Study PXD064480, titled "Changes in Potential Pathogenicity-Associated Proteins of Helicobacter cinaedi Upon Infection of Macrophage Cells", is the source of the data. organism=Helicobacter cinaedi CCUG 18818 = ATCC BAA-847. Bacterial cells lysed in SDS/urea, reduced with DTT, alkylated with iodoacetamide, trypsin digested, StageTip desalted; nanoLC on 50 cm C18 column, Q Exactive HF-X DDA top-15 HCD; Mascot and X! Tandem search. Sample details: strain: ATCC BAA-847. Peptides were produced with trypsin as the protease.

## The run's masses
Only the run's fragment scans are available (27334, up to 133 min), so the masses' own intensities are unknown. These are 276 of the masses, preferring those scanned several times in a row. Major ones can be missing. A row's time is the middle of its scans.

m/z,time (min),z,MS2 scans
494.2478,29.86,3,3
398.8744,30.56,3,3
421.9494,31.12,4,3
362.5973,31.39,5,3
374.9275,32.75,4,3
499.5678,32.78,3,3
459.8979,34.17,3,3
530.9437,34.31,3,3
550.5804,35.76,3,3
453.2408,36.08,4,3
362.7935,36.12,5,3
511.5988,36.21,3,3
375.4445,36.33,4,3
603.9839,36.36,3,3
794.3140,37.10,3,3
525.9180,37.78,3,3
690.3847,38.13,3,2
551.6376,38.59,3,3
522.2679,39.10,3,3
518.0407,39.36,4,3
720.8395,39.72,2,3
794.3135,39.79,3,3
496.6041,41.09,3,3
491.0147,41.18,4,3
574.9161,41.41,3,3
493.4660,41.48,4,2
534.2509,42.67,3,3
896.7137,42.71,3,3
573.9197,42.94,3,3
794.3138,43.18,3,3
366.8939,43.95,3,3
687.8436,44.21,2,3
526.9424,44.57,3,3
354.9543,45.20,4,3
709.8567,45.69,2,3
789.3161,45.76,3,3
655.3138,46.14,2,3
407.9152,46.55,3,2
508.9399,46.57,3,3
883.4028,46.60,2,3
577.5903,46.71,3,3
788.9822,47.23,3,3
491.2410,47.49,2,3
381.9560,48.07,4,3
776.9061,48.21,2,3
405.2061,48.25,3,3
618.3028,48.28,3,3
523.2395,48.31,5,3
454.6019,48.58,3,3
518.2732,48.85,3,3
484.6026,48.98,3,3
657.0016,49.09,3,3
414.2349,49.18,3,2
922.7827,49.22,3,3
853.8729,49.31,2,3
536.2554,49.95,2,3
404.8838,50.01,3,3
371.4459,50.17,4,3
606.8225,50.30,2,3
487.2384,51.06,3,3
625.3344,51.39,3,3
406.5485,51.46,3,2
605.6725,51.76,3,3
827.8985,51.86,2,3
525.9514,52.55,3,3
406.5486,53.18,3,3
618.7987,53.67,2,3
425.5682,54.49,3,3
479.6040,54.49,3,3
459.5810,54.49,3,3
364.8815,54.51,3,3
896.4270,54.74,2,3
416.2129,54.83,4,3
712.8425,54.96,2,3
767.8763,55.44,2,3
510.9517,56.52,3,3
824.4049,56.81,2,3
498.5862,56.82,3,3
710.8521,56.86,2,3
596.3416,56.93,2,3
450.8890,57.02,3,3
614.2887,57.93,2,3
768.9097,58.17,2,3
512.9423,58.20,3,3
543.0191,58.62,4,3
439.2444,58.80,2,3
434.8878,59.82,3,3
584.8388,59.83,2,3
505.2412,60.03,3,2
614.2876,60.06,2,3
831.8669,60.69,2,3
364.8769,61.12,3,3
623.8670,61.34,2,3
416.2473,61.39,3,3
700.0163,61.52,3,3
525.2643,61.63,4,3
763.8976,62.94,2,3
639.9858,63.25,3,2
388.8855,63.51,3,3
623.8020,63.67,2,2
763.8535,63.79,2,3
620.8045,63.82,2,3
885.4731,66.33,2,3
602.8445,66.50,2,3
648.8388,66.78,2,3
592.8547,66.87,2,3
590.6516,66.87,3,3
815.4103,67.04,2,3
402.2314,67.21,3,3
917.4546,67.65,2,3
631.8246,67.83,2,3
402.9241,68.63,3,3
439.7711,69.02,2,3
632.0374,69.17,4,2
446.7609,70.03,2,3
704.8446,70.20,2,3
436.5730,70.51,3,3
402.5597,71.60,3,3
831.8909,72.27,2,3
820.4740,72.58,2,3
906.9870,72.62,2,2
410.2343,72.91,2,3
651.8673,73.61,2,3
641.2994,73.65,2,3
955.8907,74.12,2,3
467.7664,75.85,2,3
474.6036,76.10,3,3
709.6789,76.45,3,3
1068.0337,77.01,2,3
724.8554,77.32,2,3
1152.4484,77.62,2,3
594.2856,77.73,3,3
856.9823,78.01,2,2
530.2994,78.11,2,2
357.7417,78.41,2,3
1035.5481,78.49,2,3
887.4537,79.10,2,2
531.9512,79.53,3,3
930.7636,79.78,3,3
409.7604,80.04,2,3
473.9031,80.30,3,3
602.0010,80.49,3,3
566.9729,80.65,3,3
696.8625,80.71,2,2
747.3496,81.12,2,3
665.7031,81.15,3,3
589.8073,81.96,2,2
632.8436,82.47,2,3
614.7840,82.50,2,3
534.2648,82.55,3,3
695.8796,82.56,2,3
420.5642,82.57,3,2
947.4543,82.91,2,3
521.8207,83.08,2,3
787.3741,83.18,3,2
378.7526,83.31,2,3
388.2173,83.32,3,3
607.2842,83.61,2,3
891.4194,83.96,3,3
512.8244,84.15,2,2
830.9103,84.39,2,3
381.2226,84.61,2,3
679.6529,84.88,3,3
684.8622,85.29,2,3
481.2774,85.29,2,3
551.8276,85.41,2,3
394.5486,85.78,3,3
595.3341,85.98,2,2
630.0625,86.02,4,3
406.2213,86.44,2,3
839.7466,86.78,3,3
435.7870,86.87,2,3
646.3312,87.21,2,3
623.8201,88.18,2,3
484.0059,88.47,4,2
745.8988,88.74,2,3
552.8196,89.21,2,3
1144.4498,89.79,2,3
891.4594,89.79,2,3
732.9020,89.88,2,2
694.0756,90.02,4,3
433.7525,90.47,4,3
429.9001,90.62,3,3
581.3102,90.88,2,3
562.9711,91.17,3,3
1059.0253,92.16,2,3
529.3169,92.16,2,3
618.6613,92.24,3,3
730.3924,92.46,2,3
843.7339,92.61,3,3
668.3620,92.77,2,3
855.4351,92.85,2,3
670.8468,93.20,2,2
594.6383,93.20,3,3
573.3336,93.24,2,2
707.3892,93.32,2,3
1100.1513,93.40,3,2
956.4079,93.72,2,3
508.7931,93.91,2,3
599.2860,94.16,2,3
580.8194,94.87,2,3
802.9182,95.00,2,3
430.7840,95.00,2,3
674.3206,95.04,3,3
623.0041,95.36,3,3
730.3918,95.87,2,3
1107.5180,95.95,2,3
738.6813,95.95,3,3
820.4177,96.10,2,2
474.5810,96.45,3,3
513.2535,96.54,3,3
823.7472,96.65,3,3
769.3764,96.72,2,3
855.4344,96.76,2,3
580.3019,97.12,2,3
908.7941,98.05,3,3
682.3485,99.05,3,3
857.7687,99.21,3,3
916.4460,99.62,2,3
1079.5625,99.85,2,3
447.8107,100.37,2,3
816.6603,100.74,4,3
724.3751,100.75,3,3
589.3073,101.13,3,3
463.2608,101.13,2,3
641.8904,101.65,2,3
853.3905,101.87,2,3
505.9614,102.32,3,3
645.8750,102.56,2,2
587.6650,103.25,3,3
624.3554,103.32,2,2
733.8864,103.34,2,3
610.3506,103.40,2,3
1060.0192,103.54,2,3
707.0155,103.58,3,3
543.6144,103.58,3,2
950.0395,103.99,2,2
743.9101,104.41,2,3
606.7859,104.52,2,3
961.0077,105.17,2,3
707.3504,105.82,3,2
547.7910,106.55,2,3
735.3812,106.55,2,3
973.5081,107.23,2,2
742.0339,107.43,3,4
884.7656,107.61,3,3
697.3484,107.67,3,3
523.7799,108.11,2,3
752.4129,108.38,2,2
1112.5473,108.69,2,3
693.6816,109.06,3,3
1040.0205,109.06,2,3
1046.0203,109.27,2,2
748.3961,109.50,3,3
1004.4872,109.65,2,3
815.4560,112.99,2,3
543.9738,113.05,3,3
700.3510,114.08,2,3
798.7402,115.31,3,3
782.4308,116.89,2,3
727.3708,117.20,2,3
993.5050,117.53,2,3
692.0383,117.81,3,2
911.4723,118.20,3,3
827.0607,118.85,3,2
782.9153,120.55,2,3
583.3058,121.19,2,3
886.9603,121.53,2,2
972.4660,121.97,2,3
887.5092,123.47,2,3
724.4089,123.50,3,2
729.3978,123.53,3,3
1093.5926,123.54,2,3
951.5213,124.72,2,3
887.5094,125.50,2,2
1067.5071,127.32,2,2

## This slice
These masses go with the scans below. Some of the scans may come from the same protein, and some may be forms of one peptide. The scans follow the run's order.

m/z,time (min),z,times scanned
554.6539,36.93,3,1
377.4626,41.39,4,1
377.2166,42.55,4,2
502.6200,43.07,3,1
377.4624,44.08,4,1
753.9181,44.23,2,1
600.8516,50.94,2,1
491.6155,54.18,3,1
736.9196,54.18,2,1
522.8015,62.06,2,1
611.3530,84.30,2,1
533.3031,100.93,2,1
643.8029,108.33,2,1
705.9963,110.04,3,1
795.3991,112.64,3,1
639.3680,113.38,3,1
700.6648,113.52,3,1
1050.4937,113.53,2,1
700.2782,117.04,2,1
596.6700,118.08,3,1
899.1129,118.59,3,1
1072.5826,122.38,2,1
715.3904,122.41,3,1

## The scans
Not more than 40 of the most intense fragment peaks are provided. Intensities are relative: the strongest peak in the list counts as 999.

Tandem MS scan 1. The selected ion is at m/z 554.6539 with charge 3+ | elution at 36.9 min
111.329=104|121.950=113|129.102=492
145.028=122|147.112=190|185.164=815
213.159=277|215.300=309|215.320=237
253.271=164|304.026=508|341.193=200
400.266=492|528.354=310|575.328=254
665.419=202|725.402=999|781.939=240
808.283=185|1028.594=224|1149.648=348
Proposed peptide: VLSGGVDANALHKPKR 90%
From: Transcription termination factor Rho (rho, A0AAI8QH47)
Matched peaks: y14^2+ (725.402); a2 (185.164); y3 (400.266); y10 (1149.648); b2 (213.159); y10^2+ (575.328); y15^2+ (781.939); y5 (665.419)

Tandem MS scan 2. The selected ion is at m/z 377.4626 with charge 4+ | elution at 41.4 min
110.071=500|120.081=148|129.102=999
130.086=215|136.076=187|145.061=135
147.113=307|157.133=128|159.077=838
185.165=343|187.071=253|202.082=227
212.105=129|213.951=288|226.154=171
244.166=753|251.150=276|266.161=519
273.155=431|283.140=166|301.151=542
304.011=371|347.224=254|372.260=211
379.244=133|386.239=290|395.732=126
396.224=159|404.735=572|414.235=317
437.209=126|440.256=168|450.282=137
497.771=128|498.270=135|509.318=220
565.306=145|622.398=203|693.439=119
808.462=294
Proposed peptide: VLSGGVDAN[Deamidated]ALHKPK 99%
From: Transcription termination factor Rho (rho, A0AAI8QH47)
Matched peaks: y1-H2O (129.102); int. DA-CO (159.077); y2 (244.166); y7^2+ (404.735); int. SGGV (301.151); int. HK (266.161); immonium H (110.071); a2 (185.165); b5 (414.235); y1 (147.113); y7 (808.462); a5 (386.239); int. LH (251.150); y6^2+ (347.224); int. DA (187.071); int. SGG (202.082); y4 (509.318); y1-NH3 (130.086); y3 (372.260); y5 (622.398); y2-H2O (226.154); y8^2+ (440.256); b5-H2O (396.224); int. ALHK (450.282); y9^2+ isotope (498.270); int. SG (145.061); int. LHK (379.244); y9^2+ (497.771); y6 (693.439)

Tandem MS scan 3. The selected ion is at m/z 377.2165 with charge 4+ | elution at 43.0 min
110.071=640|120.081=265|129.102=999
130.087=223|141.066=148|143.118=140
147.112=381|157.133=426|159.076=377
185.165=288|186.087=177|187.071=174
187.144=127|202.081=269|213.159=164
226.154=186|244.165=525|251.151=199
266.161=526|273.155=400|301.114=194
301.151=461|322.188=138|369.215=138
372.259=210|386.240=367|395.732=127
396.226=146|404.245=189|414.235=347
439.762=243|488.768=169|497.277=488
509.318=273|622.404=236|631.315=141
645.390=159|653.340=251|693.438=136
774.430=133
Relative to scan 2, the neutral mass is about 0.98 Da lighter. The peaks in common include that scan's b5, y1, y2, y3, y4, y5 and y6. Shifted by that mass, divided by the ion's charge: that scan's y7^2+ to 404.245, y8^2+ to 439.762, y9^2+ to 497.277.
Proposed peptide: VLSGGVDANALHKPK 99%
From: Transcription termination factor Rho (rho, A0AAI8QH47)
Matched peaks: y1-H2O (129.102); immonium H (110.071); int. HK (266.161); y2 (244.165); y9^2+ (497.277); int. SGGV (301.151); y1 (147.112); int. DA-CO (159.076); a5 (386.240); b5 (414.235); a2 (185.165); y4 (509.318); int. SGG (202.081); y8^2+ (439.762); y5 (622.404); y1-NH3 (130.087); y3 (372.259); int. LH (251.151); int. DAN (301.114); y7^2+ (404.245); y2-H2O (226.154); int. AN (186.087); int. DA (187.071); y9-NH3^2+ (488.768); b2 (213.159); b5-H2O (396.226); int. ALH (322.188); y6 (693.438); y7-NH3^2+ (395.732)

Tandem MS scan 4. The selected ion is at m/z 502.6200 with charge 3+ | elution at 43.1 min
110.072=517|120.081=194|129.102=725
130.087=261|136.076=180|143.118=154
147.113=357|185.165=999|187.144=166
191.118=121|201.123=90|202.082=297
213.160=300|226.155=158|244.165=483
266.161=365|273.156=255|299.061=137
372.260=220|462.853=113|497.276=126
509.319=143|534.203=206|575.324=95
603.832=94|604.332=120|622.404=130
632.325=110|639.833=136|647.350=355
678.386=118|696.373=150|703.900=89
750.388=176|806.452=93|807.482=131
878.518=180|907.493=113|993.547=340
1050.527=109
The same neutral mass as scan 3, in a different charge state and at about the same time. Shared peaks include scan 3's b2, y1, y2, y3, y4, y5 and y9^2+.
Proposed peptide: VLSGGVDANALHKPK 99%
From: Transcription termination factor Rho (rho, A0AAI8QH47)
Matched peaks: a2 (185.165); y1-H2O (129.102); immonium H (110.072); y2 (244.165); int. HK (266.161); y1 (147.113); y13^2+ (647.350); y9 (993.547); b2 (213.160); int. SGG (202.082); y1-NH3 (130.087); y3 (372.260); y8 (878.518); y2-H2O (226.155); y4 (509.319); y7 (807.482); y5 (622.404); y9^2+ (497.276); y12^2+ isotope (604.332); y11^2+ (575.324); y12^2+ (603.832); int. LS (201.123)

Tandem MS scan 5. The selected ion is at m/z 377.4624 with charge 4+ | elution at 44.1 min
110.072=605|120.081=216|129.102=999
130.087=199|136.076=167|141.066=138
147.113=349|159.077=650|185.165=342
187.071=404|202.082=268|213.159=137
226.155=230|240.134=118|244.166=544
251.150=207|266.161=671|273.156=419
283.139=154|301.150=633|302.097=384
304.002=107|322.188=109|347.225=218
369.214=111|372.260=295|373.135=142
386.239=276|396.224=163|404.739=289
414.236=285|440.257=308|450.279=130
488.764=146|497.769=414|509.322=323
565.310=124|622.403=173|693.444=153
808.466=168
Same precursor as scan 2, but 3 min later. Recurring here: that scan's y4, y5, y6, y6^2+, y7, y7^2+, y8^2+ and y9^2+.
Proposed peptide: VLSGGVDAN[Deamidated]ALHKPK 99%
From: Transcription termination factor Rho (rho, A0AAI8QH47)
Matched peaks: y1-H2O (129.102); int. HK (266.161); int. DA-CO (159.077); int. SGGV (301.150); immonium H (110.072); y2 (244.166); y9^2+ (497.769); int. DA (187.071); int. DAN[Deamidated] (302.097); y1 (147.113); a2 (185.165); y4 (509.322); y8^2+ (440.257); y3 (372.260); y7^2+ (404.739); b5 (414.236); a5 (386.239); int. SGG (202.082); y2-H2O (226.155); y6^2+ (347.225); int. LH (251.150); y1-NH3 (130.087); y5 (622.403); y7 (808.466); b5-H2O (396.224); y6 (693.444); y9-H2O^2+ (488.764); int. DAN[Deamidated]A (373.135); b2 (213.159); int. ALH (322.188)

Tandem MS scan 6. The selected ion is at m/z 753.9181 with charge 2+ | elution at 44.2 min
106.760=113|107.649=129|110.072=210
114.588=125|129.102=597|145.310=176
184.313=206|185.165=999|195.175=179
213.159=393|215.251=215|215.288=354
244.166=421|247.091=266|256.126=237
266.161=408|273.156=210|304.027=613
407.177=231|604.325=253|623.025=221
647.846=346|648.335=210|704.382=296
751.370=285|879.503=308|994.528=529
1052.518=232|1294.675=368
Relative to scan 4, this peptide measures about 0.98 Da heavier. The peaks in common include that scan's b2 and y2. Moved by the same mass, divided by the ion's charge: scan 4's y8 to 879.503, y9 to 994.528, y12^2+ to 604.325, y13^2+ to 647.846.
Proposed peptide: VLSGGVDAN[Deamidated]ALHKPK 75%; something unlisted 25%
From: Transcription termination factor Rho (rho, A0AAI8QH47), if the peptide is right
Matched peaks: a2 (185.165); y1-H2O (129.102); y9 (994.528); y2 (244.166); int. HK (266.161); b2 (213.159); y13 (1294.675); y13^2+ (647.846); y8 (879.503); y14^2+ (704.382); y12^2+ (604.325); immonium H (110.072)

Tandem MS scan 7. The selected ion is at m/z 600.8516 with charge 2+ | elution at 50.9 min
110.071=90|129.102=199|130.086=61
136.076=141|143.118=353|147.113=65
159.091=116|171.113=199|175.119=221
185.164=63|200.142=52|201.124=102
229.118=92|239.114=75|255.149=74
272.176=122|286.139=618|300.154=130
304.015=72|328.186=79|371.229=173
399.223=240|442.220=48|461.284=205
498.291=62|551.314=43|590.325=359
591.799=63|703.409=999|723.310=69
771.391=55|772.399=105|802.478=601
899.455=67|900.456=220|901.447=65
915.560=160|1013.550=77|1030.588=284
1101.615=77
Proposed peptide: VADLVIESAKR 99%
From: Transcription termination factor Rho (rho, A0AAI8QH47)
Matched peaks: y6 (703.409); b3 (286.139); y7 (802.478); y5 (590.325); a2 (143.118); y9 (1030.588); b4 (399.223); y1 (175.119); y4 (461.284); b2 (171.113); a4 (371.229); y8 (915.560); int. ADL (300.154); int. DL-CO (201.124); int. DL (229.118); int. DLV (328.186); y10 (1101.615); b5 (498.291); y10^2+ (551.314)

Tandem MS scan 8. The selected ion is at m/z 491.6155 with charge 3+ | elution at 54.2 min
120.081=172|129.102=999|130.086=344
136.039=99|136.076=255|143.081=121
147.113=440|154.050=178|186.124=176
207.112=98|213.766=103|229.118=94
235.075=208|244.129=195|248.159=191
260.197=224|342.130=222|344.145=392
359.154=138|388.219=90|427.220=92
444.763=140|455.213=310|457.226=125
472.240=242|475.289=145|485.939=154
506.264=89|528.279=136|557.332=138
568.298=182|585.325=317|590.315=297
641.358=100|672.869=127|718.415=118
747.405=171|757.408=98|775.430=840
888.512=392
Proposed peptide: KDDLLLGKDNLTK 99%
From: Transcription termination factor Rho (rho, A0AAI8QH47)
Matched peaks: y1-H2O (129.102); y7 (775.430); y1 (147.113); int. DDL (344.145); y8 (888.512); y1-NH3 (130.086); b5 (585.325); b4-NH3 (455.213); y5 (590.315); b4 (472.240); b3-NH3 (342.130); b2 (244.129); y2 (248.159); b5-NH3 (568.298); int. GK (186.124); parent-NH3^3+ (485.939); y4 (475.289); y8^2+ (444.763); b3 (359.154); a5 (557.332); y12^2+ (672.869); int. DDLL (457.226); y6 (718.415); int. DL (229.118); y7^2+ (388.219)

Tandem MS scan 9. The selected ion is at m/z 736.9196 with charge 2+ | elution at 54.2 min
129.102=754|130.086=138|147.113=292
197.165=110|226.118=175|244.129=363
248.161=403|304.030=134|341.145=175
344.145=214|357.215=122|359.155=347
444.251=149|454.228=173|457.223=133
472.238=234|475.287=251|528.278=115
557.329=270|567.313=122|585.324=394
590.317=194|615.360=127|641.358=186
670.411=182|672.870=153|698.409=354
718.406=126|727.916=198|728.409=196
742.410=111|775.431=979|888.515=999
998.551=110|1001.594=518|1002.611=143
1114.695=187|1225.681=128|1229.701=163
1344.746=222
The same neutral mass as scan 8, in a different charge state and at about the same time. The peaks in common include scan 8's y1, y2, y4, y5, y6, y7, y8 and y12^2+.
Proposed peptide: KDDLLLGKDNLTK 99%
From: Transcription termination factor Rho (rho, A0AAI8QH47)
Matched peaks: y8 (888.515); y7 (775.431); y1-H2O (129.102); y9 (1001.594); y2 (248.161); b5 (585.324); b2 (244.129); b6 (698.409); b3 (359.155); y1 (147.113); a5 (557.329); y4 (475.287); b4 (472.238); y12 (1344.746); int. DDL (344.145); parent-H2O^2+ (727.916); parent-NH3^2+ (728.409); y5 (590.317); y10 (1114.695); a6 (670.411); b3-H2O (341.145); b2-H2O (226.118); b4-H2O (454.228); y11 (1229.701); y12^2+ (672.870); y1-NH3 (130.086); b11 (1225.681); y11^2+ (615.360); y6 (718.406); b5-H2O (567.313); b9 (998.551)

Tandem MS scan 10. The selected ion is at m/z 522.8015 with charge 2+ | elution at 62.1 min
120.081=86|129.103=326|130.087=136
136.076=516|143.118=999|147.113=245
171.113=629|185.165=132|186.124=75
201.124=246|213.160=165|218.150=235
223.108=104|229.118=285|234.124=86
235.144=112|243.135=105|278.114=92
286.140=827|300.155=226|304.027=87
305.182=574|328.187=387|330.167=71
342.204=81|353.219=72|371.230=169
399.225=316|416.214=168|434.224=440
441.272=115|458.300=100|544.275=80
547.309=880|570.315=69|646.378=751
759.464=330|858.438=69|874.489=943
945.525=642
Relative to scan 7, the neutral mass is about 156.10 Da lighter. Shared peaks include that scan's b2, b3 and b4. Moved by the same mass: scan 7's y4 to 305.182 (y3 here), y5 to 434.224 (y4 here), y6 to 547.309 (y5 here), y7 to 646.378 (y6 here), y8 to 759.464 (y7 here).
Proposed peptide: VADLVIESAK 99%
From: Transcription termination factor Rho (rho, A0AAI8QH47)
Matched peaks: a2 (143.118); y8 (874.489); y5 (547.309); b3 (286.140); y6 (646.378); y9 (945.525); b2 (171.113); y3 (305.182); y4 (434.224); int. DLV (328.187); y7 (759.464); y1-H2O (129.103); b4 (399.225); int. DL (229.118); y2-NH3 (201.124); y1 (147.113); y2 (218.150); int. ADL (300.155); y7-H2O^2+ (371.230); y4-H2O (416.214); int. LV (213.160); y1-NH3 (130.087); int. LV-CO (185.165); int. DLVI (441.272); int. IE (243.135); int. VIE (342.204); int. IES (330.167)

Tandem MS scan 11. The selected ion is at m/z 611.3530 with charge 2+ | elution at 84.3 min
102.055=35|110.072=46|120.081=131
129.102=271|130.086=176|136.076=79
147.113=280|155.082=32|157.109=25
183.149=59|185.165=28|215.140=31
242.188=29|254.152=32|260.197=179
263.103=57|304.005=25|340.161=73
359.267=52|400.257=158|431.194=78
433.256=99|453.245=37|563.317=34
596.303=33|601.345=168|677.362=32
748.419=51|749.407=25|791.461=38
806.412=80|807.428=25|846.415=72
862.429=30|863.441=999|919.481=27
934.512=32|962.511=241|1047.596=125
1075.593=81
Proposed peptide: RIYPAFDVLK 99%
From: Transcription termination factor Rho (rho, A0AAI8QH47)
Matched peaks: b7 (863.441); y1 (147.113); y1-H2O (129.102); b8 (962.511); y2 (260.197); y1-NH3 (130.086); b5 (601.345); immonium F (120.081); y9-H2O (1047.596); b3 (433.256); b9 (1075.593); immonium Y (136.076); int. PAFD (431.194); b7-NH3 (846.415); int. FD (263.103); y3 (359.267); b6 (748.419); y8-H2O (934.512); y2-H2O (242.188)

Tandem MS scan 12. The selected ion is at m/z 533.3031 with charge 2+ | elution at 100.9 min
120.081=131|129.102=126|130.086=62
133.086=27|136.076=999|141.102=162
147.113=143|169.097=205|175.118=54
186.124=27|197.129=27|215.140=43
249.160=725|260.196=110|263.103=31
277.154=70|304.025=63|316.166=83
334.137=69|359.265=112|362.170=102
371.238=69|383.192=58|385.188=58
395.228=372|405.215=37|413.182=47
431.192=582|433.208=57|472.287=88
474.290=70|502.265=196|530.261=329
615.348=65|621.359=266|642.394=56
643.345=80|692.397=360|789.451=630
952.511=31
Against scan 11, this peptide measures about 156.10 Da lighter. Shared peaks include that scan's y1, y2 and y3. Moved by the same mass: that scan's b3 to 277.154 (b2 here).
Proposed peptide: IYPAFDVLK 99%
From: Transcription termination factor Rho (rho, A0AAI8QH47)
Matched peaks: immonium Y (136.076); a2 (249.160); y7 (789.451); int. PAFD (431.192); y7^2+ (395.228); y6 (692.397); int. PAFDV (530.261); y5 (621.359); int. PA (169.097); int. PA-CO (141.102); y1 (147.113); immonium F (120.081); y1-H2O (129.102); y3 (359.265); y2 (260.196); int. FDV (362.170); int. PAF (316.166); int. PAFDVL (643.345); y4 (474.290); b2 (277.154); int. AFD (334.137); y1-NH3 (130.086); int. AFDV (433.208); y8 (952.511); int. FD (263.103)

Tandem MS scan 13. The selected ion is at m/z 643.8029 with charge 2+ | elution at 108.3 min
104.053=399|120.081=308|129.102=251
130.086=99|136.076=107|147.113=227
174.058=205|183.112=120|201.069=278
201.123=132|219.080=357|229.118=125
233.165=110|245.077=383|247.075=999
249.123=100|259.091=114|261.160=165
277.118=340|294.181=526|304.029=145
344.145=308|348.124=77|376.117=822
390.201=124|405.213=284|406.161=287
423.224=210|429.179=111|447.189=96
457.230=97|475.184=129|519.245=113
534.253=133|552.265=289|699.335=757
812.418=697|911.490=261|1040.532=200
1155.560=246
Proposed peptide: MDEVIFEEFK 99%
From: Transcription termination factor Rho (rho, A0AAI8QH47)
Matched peaks: b2 (247.075); b3 (376.117); y5 (699.335); y6 (812.418); y2 (294.181); immonium M (104.053); int. DE (245.077); a2 (219.080); int. FE (277.118); int. DEV (344.145); immonium F (120.081); y4 (552.265); int. FEE (406.161); y3-H2O (405.213); y7 (911.490); y1-H2O (129.102); y9 (1155.560); y1 (147.113); y3 (423.224); y8 (1040.532); int. IF (261.160); y4-H2O (534.253); int. EV-CO (201.123); b4 (475.184); int. EV (229.118); int. IFE (390.201); int. EE (259.091); int. IFEE (519.245); int. IF-CO (233.165); int. FE-CO (249.123); y1-NH3 (130.086); int. DEVI (457.230); a4 (447.189); a3 (348.124)

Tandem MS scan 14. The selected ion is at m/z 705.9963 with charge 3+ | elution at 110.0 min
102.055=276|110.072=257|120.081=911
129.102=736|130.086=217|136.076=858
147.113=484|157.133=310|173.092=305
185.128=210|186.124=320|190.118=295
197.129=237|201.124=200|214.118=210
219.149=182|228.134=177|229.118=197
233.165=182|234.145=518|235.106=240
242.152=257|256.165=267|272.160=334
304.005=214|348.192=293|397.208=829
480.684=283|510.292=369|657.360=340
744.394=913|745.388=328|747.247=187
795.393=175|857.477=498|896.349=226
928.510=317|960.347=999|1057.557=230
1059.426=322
Proposed peptide: NVMHTM[Oxidation]DDVEALSFIYSK 70%; NVM[Oxidation]HTMDDVEALSFIYSK 25%
These differ only in where the modification sits.
From: Transcription termination factor Rho (rho, A0AAI8QH47)
Matched peaks (top candidate): b8 (960.347); y6 (744.394); immonium F (120.081); immonium Y (136.076); y3 (397.208); y1-H2O (129.102); y2 (234.145); y7 (857.477); y1 (147.113); y4 (510.292); y5 (657.360); int. ALS (272.160); b9 (1059.426); a2 (186.124); y8 (928.510); int. AL-CO (157.133); int. LSF (348.192); b8^2+ (480.684); immonium E (102.055); immonium H (110.072); int. SF (235.106); y9 (1057.557); y1-NH3 (130.086); b2 (214.118); int. AL (185.128); int. LS (201.124); int. VE (229.118)

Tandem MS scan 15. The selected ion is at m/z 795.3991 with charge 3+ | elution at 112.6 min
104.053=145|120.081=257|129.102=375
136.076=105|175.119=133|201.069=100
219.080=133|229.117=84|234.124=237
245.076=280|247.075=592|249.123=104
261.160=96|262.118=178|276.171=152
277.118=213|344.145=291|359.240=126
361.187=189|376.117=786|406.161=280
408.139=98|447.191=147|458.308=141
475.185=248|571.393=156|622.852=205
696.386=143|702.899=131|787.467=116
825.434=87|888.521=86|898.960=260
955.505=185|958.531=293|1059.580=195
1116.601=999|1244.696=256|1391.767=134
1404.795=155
Compared with scan 13, this peptide measures about 1097.58 Da heavier. Shared peaks include that scan's b2, b3 and b4. Moved by the same mass: scan 13's y1 to 1244.696 (y12 here), y2 to 1391.767 (y13 here).
Proposed peptide: MDEVIFEEFKGTGNSEIVLAR 99%
From: Transcription termination factor Rho (rho, A0AAI8QH47)
Matched peaks: y11 (1116.601); b3 (376.117); b2 (247.075); y9 (958.531); int. DEV (344.145); int. FEE (406.161); int. DE (245.076); y16^2+ (898.960); immonium F (120.081); y12 (1244.696); b4 (475.185); int. FE (277.118); y12^2+ (622.852); y10 (1059.580); y17^2+ (955.505); y5 (571.393); int. FK (276.171); a4 (447.191); immonium M (104.053); y13^2+ (696.386); y4 (458.308); y13 (1391.767); a2 (219.080); y1 (175.119); y3 (359.240); y7 (787.467); int. FE-CO (249.123); int. IF (261.160); y15^2+ (825.434); int. EV (229.117)

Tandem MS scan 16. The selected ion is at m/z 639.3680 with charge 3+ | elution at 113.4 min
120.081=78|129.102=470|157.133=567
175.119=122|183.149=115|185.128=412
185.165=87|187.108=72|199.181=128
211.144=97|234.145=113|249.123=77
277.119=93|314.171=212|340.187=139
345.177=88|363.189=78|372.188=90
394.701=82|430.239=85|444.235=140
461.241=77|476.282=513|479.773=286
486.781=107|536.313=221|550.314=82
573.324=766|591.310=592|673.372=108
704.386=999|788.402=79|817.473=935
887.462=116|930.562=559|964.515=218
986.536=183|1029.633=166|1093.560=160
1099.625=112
Proposed peptide: KVEMGKDVVILLDSITR 99%
From: Transcription termination factor Rho (rho, A0AAI8QH47)
Matched peaks: y6 (704.386); y7 (817.473); y5 (591.310); y8 (930.562); y4 (476.282); b9 (986.536); y9 (1029.633); b8^2+ (444.235); b3-NH3 (340.187); y1 (175.119); b8 (887.462); b10 (1099.625); b6 (673.372); b2-NH3 (211.144); b7^2+ (394.701); b10^2+ (550.314); b7 (788.402)
Apparently also in the isolation window: ALEFIMPLESK [z=2] - b2 (185.128); y2 (234.145); b3 (314.171); y3 (363.189); b4 (461.241); y5 (573.324); y8 (964.515); y9 (1093.560)

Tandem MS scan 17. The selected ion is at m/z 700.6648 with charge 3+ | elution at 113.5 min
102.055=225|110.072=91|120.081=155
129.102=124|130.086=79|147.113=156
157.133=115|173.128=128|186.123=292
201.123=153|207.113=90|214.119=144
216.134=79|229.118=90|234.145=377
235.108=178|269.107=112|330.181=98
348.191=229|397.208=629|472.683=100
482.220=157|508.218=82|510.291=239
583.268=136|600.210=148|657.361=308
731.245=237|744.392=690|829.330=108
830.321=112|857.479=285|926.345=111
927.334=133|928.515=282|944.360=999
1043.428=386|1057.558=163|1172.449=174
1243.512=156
Proposed peptide: NVMHTMDDVEALSFIYSK 99%
From: Transcription termination factor Rho (rho, A0AAI8QH47)
Matched peaks: b8 (944.360); y6 (744.392); y3 (397.208); b9 (1043.428); y2 (234.145); y5 (657.361); a2 (186.123); y7 (857.479); y8 (928.515); y4 (510.291); int. LSF (348.191); immonium E (102.055); int. SF (235.108); y9 (1057.558); b4 (482.220); y1 (147.113); b11 (1243.512); immonium F (120.081); int. LS (201.123); b2 (214.119); b5 (583.268); b8-NH3 (927.334); int. LS-CO (173.128); y1-H2O (129.102); int. MH (269.107); b8-H2O (926.345); b7 (829.330); b8^2+ (472.683); int. LSF-H2O (330.181); immonium H (110.072); int. SF-CO (207.113); int. VE (229.118); y2-H2O (216.134); y1-NH3 (130.086)

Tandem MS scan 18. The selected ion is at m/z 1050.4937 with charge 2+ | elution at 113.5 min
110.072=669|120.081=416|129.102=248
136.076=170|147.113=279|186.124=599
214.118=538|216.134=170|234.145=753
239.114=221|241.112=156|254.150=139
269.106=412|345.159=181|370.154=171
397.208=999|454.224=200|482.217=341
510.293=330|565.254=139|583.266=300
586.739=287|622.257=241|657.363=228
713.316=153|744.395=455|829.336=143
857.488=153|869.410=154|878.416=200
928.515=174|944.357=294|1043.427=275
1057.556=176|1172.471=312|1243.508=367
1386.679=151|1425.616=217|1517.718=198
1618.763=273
Same neutral mass as scan 17, at another charge and at about the same time. The peaks in common include that scan's y1, y2, y3, y4, y5, y6, y8 and y9.
Proposed peptide: NVMHTMDDVEALSFIYSK 99%
From: Transcription termination factor Rho (rho, A0AAI8QH47)
Matched peaks: y3 (397.208); y2 (234.145); immonium H (110.072); a2 (186.124); b2 (214.118); y6 (744.395); immonium F (120.081); int. MH (269.106); b11 (1243.508); b4 (482.217); y4 (510.293); b10 (1172.471); b5 (583.266); b8 (944.357); b10^2+ (586.739); y1 (147.113); b9 (1043.427); y14 (1618.763); y1-H2O (129.102); b11^2+ (622.257); y5 (657.363); int. HT (239.114); b13-H2O (1425.616); a4 (454.224); y15^2+ (878.416); y13 (1517.718); b3 (345.159); y9 (1057.556); y8 (928.515); int. MHT (370.154); y2-H2O (216.134); immonium Y (136.076); int. MH-CO (241.112); y15-H2O^2+ (869.410); b13-H2O^2+ (713.316); y12 (1386.679); b7 (829.336); b5-H2O (565.254)

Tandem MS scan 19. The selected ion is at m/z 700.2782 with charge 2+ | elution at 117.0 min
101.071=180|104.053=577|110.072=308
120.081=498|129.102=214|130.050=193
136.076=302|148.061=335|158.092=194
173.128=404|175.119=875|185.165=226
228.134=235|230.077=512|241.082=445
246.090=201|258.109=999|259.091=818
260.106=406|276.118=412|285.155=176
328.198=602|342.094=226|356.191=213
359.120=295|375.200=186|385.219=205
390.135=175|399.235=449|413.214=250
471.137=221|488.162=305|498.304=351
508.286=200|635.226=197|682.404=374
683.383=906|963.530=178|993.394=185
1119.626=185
Proposed peptide: DNEEFLNMMQE 98%
From: Transcription termination factor Rho (rho, A0AAI8QH47)
Matched peaks: y2-H2O (258.109); y2-NH3 (259.091); immonium M (104.053); b2 (230.077); immonium F (120.081); y2 (276.118); int. MQ (260.106); y1 (148.061); b4 (488.162); b3 (359.120); int. LN (228.134); b3-NH3 (342.094); b4-NH3 (471.137); int. NM (246.090); b5 (635.226); y1-H2O (130.050); int. FLN (375.200); b8 (993.394); immonium Q (101.071); y3-NH3 (390.135)

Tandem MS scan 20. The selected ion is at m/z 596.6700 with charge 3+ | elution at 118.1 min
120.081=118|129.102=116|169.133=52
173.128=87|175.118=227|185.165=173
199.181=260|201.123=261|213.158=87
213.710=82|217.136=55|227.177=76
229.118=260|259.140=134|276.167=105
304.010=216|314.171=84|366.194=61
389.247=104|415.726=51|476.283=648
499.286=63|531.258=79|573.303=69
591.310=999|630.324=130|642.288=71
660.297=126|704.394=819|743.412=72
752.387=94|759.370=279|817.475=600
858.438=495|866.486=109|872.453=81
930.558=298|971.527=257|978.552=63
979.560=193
Against scan 16, the neutral mass is about 128.09 Da lighter. Shared peaks include scan 16's y1, y4, y5, y6, y7 and y8. Moved by the same mass: that scan's b7 to 660.297 (b6 here), b8 to 759.370 (b7 here), b9 to 858.438 (b8 here), b10 to 971.527 (b9 here).
Proposed peptide: VEMGKDVVILLDSITR 99%
From: Transcription termination factor Rho (rho, A0AAI8QH47)
Matched peaks: y5 (591.310); y6 (704.394); y4 (476.283); y7 (817.475); b8 (858.438); y8 (930.558); b7 (759.370); a2 (201.123); int. IL-CO (199.181); b2 (229.118); b9 (971.527); y1 (175.118); int. VI-CO (185.165); y2-NH3 (259.140); b6 (660.297); y2 (276.167); y3 (389.247); int. VI (213.158); int. DVV (314.171); int. IL (227.177); b6-H2O (642.288); y5-H2O (573.303)

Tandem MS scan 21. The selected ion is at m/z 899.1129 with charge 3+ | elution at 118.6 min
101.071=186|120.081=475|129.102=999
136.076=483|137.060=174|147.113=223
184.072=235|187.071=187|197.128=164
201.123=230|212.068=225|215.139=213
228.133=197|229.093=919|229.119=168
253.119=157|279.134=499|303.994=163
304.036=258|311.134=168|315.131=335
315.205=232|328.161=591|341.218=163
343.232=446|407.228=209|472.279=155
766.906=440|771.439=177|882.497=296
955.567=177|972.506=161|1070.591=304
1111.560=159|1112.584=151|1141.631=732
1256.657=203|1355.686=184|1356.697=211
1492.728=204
Proposed peptide: no peptide assigned

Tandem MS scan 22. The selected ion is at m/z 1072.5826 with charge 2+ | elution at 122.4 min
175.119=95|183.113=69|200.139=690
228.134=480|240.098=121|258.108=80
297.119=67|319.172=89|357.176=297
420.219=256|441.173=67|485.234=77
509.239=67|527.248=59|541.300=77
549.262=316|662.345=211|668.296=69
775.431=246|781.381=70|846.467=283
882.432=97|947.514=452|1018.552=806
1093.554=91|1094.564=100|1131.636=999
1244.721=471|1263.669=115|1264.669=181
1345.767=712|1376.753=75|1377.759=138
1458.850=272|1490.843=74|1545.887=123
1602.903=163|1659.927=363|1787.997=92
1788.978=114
Proposed peptide: NIEQGGSLTIIATALIETGSR 99%
From: Transcription termination factor Rho (rho, A0AAI8QH47)
Matched peaks: y11 (1131.636); y10 (1018.552); y13 (1345.767); a2 (200.139); b2 (228.134); y12 (1244.721); y9 (947.514); y17 (1659.927); y5 (549.262); b3 (357.176); y8 (846.467); y14 (1458.850); y4 (420.219); y7 (775.431); y6 (662.345); y16 (1602.903); y15 (1545.887); int. EQ-H2O (240.098); b9-H2O (882.432); y1 (175.119); y18 (1787.997); y3 (319.172); int. EQ (258.108); b4 (485.234); b8-H2O (781.381); b7-H2O (668.296)

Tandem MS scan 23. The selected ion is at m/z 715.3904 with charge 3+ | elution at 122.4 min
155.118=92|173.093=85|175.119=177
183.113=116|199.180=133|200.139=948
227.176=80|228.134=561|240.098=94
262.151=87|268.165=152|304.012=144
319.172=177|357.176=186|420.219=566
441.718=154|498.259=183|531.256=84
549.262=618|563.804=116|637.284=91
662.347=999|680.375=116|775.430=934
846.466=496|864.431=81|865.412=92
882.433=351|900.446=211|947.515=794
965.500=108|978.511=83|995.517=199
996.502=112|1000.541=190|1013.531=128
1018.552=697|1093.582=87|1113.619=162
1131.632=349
Same neutral mass as scan 22, at another charge and at about the same time. The peaks in common include scan 22's y4, y5, y6, y7, y8, y9, y10 and y11.
Proposed peptide: NIEQGGSLTIIATALIETGSR 99%
From: Transcription termination factor Rho (rho, A0AAI8QH47)
Matched peaks: y6 (662.347); a2 (200.139); y7 (775.430); y9 (947.515); y10 (1018.552); y5 (549.262); y4 (420.219); b2 (228.134); y8 (846.466); b9-H2O (882.433); y11 (1131.632); b9 (900.446); b10-H2O (995.517); y10-H2O (1000.541); b3 (357.176); y3 (319.172); y1 (175.119); y11-H2O (1113.619); int. II-CO (199.180); b10 (1013.531); b10-NH3 (996.502); y2 (262.151); int. AT (173.093); y5-H2O (531.256); int. II (227.176)

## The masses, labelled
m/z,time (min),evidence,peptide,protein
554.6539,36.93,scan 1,VLSGGVDANALHKPKR,rho
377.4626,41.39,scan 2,VLSGGVDAN[Deamidated]ALHKPK,rho
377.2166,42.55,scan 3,VLSGGVDANALHKPK,rho
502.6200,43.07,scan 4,VLSGGVDANALHKPK,rho
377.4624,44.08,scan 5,VLSGGVDAN[Deamidated]ALHKPK,rho
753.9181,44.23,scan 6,VLSGGVDAN[Deamidated]ALHKPK (uncertain),"rho, if the peptide is right"
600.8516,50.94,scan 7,VADLVIESAKR,rho
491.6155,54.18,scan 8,KDDLLLGKDNLTK,rho
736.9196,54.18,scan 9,KDDLLLGKDNLTK,rho
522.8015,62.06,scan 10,VADLVIESAK,rho
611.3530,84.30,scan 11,RIYPAFDVLK,rho
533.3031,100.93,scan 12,IYPAFDVLK,rho
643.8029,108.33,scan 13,MDEVIFEEFK,rho
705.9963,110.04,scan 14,NVMHTM[Oxidation]DDVEALSFIYSK (site uncertain),rho
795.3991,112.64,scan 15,MDEVIFEEFKGTGNSEIVLAR,rho
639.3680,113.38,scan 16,KVEMGKDVVILLDSITR,rho
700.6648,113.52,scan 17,NVMHTMDDVEALSFIYSK,rho
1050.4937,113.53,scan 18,NVMHTMDDVEALSFIYSK,rho
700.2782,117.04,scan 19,DNEEFLNMMQE,rho
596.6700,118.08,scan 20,VEMGKDVVILLDSITR,rho
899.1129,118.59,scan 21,unknown,-
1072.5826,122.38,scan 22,NIEQGGSLTIIATALIETGSR,rho
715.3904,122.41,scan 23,NIEQGGSLTIIATALIETGSR,rho

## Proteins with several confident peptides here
- Scans 1, 2, 3, 4, 5, 7, 8, 9, 10, 11, 12, 13, 14, 15, 16, 17, 18, 19, 20, 22 and 23: 14 peptides of Transcription termination factor Rho (rho, A0AAI8QH47). These scans cover residues 252-279, 294-309, 316-357, 363-372, 377-389, 395-412 and 418-428 of its 428 residues. Scan 6 may belong here too.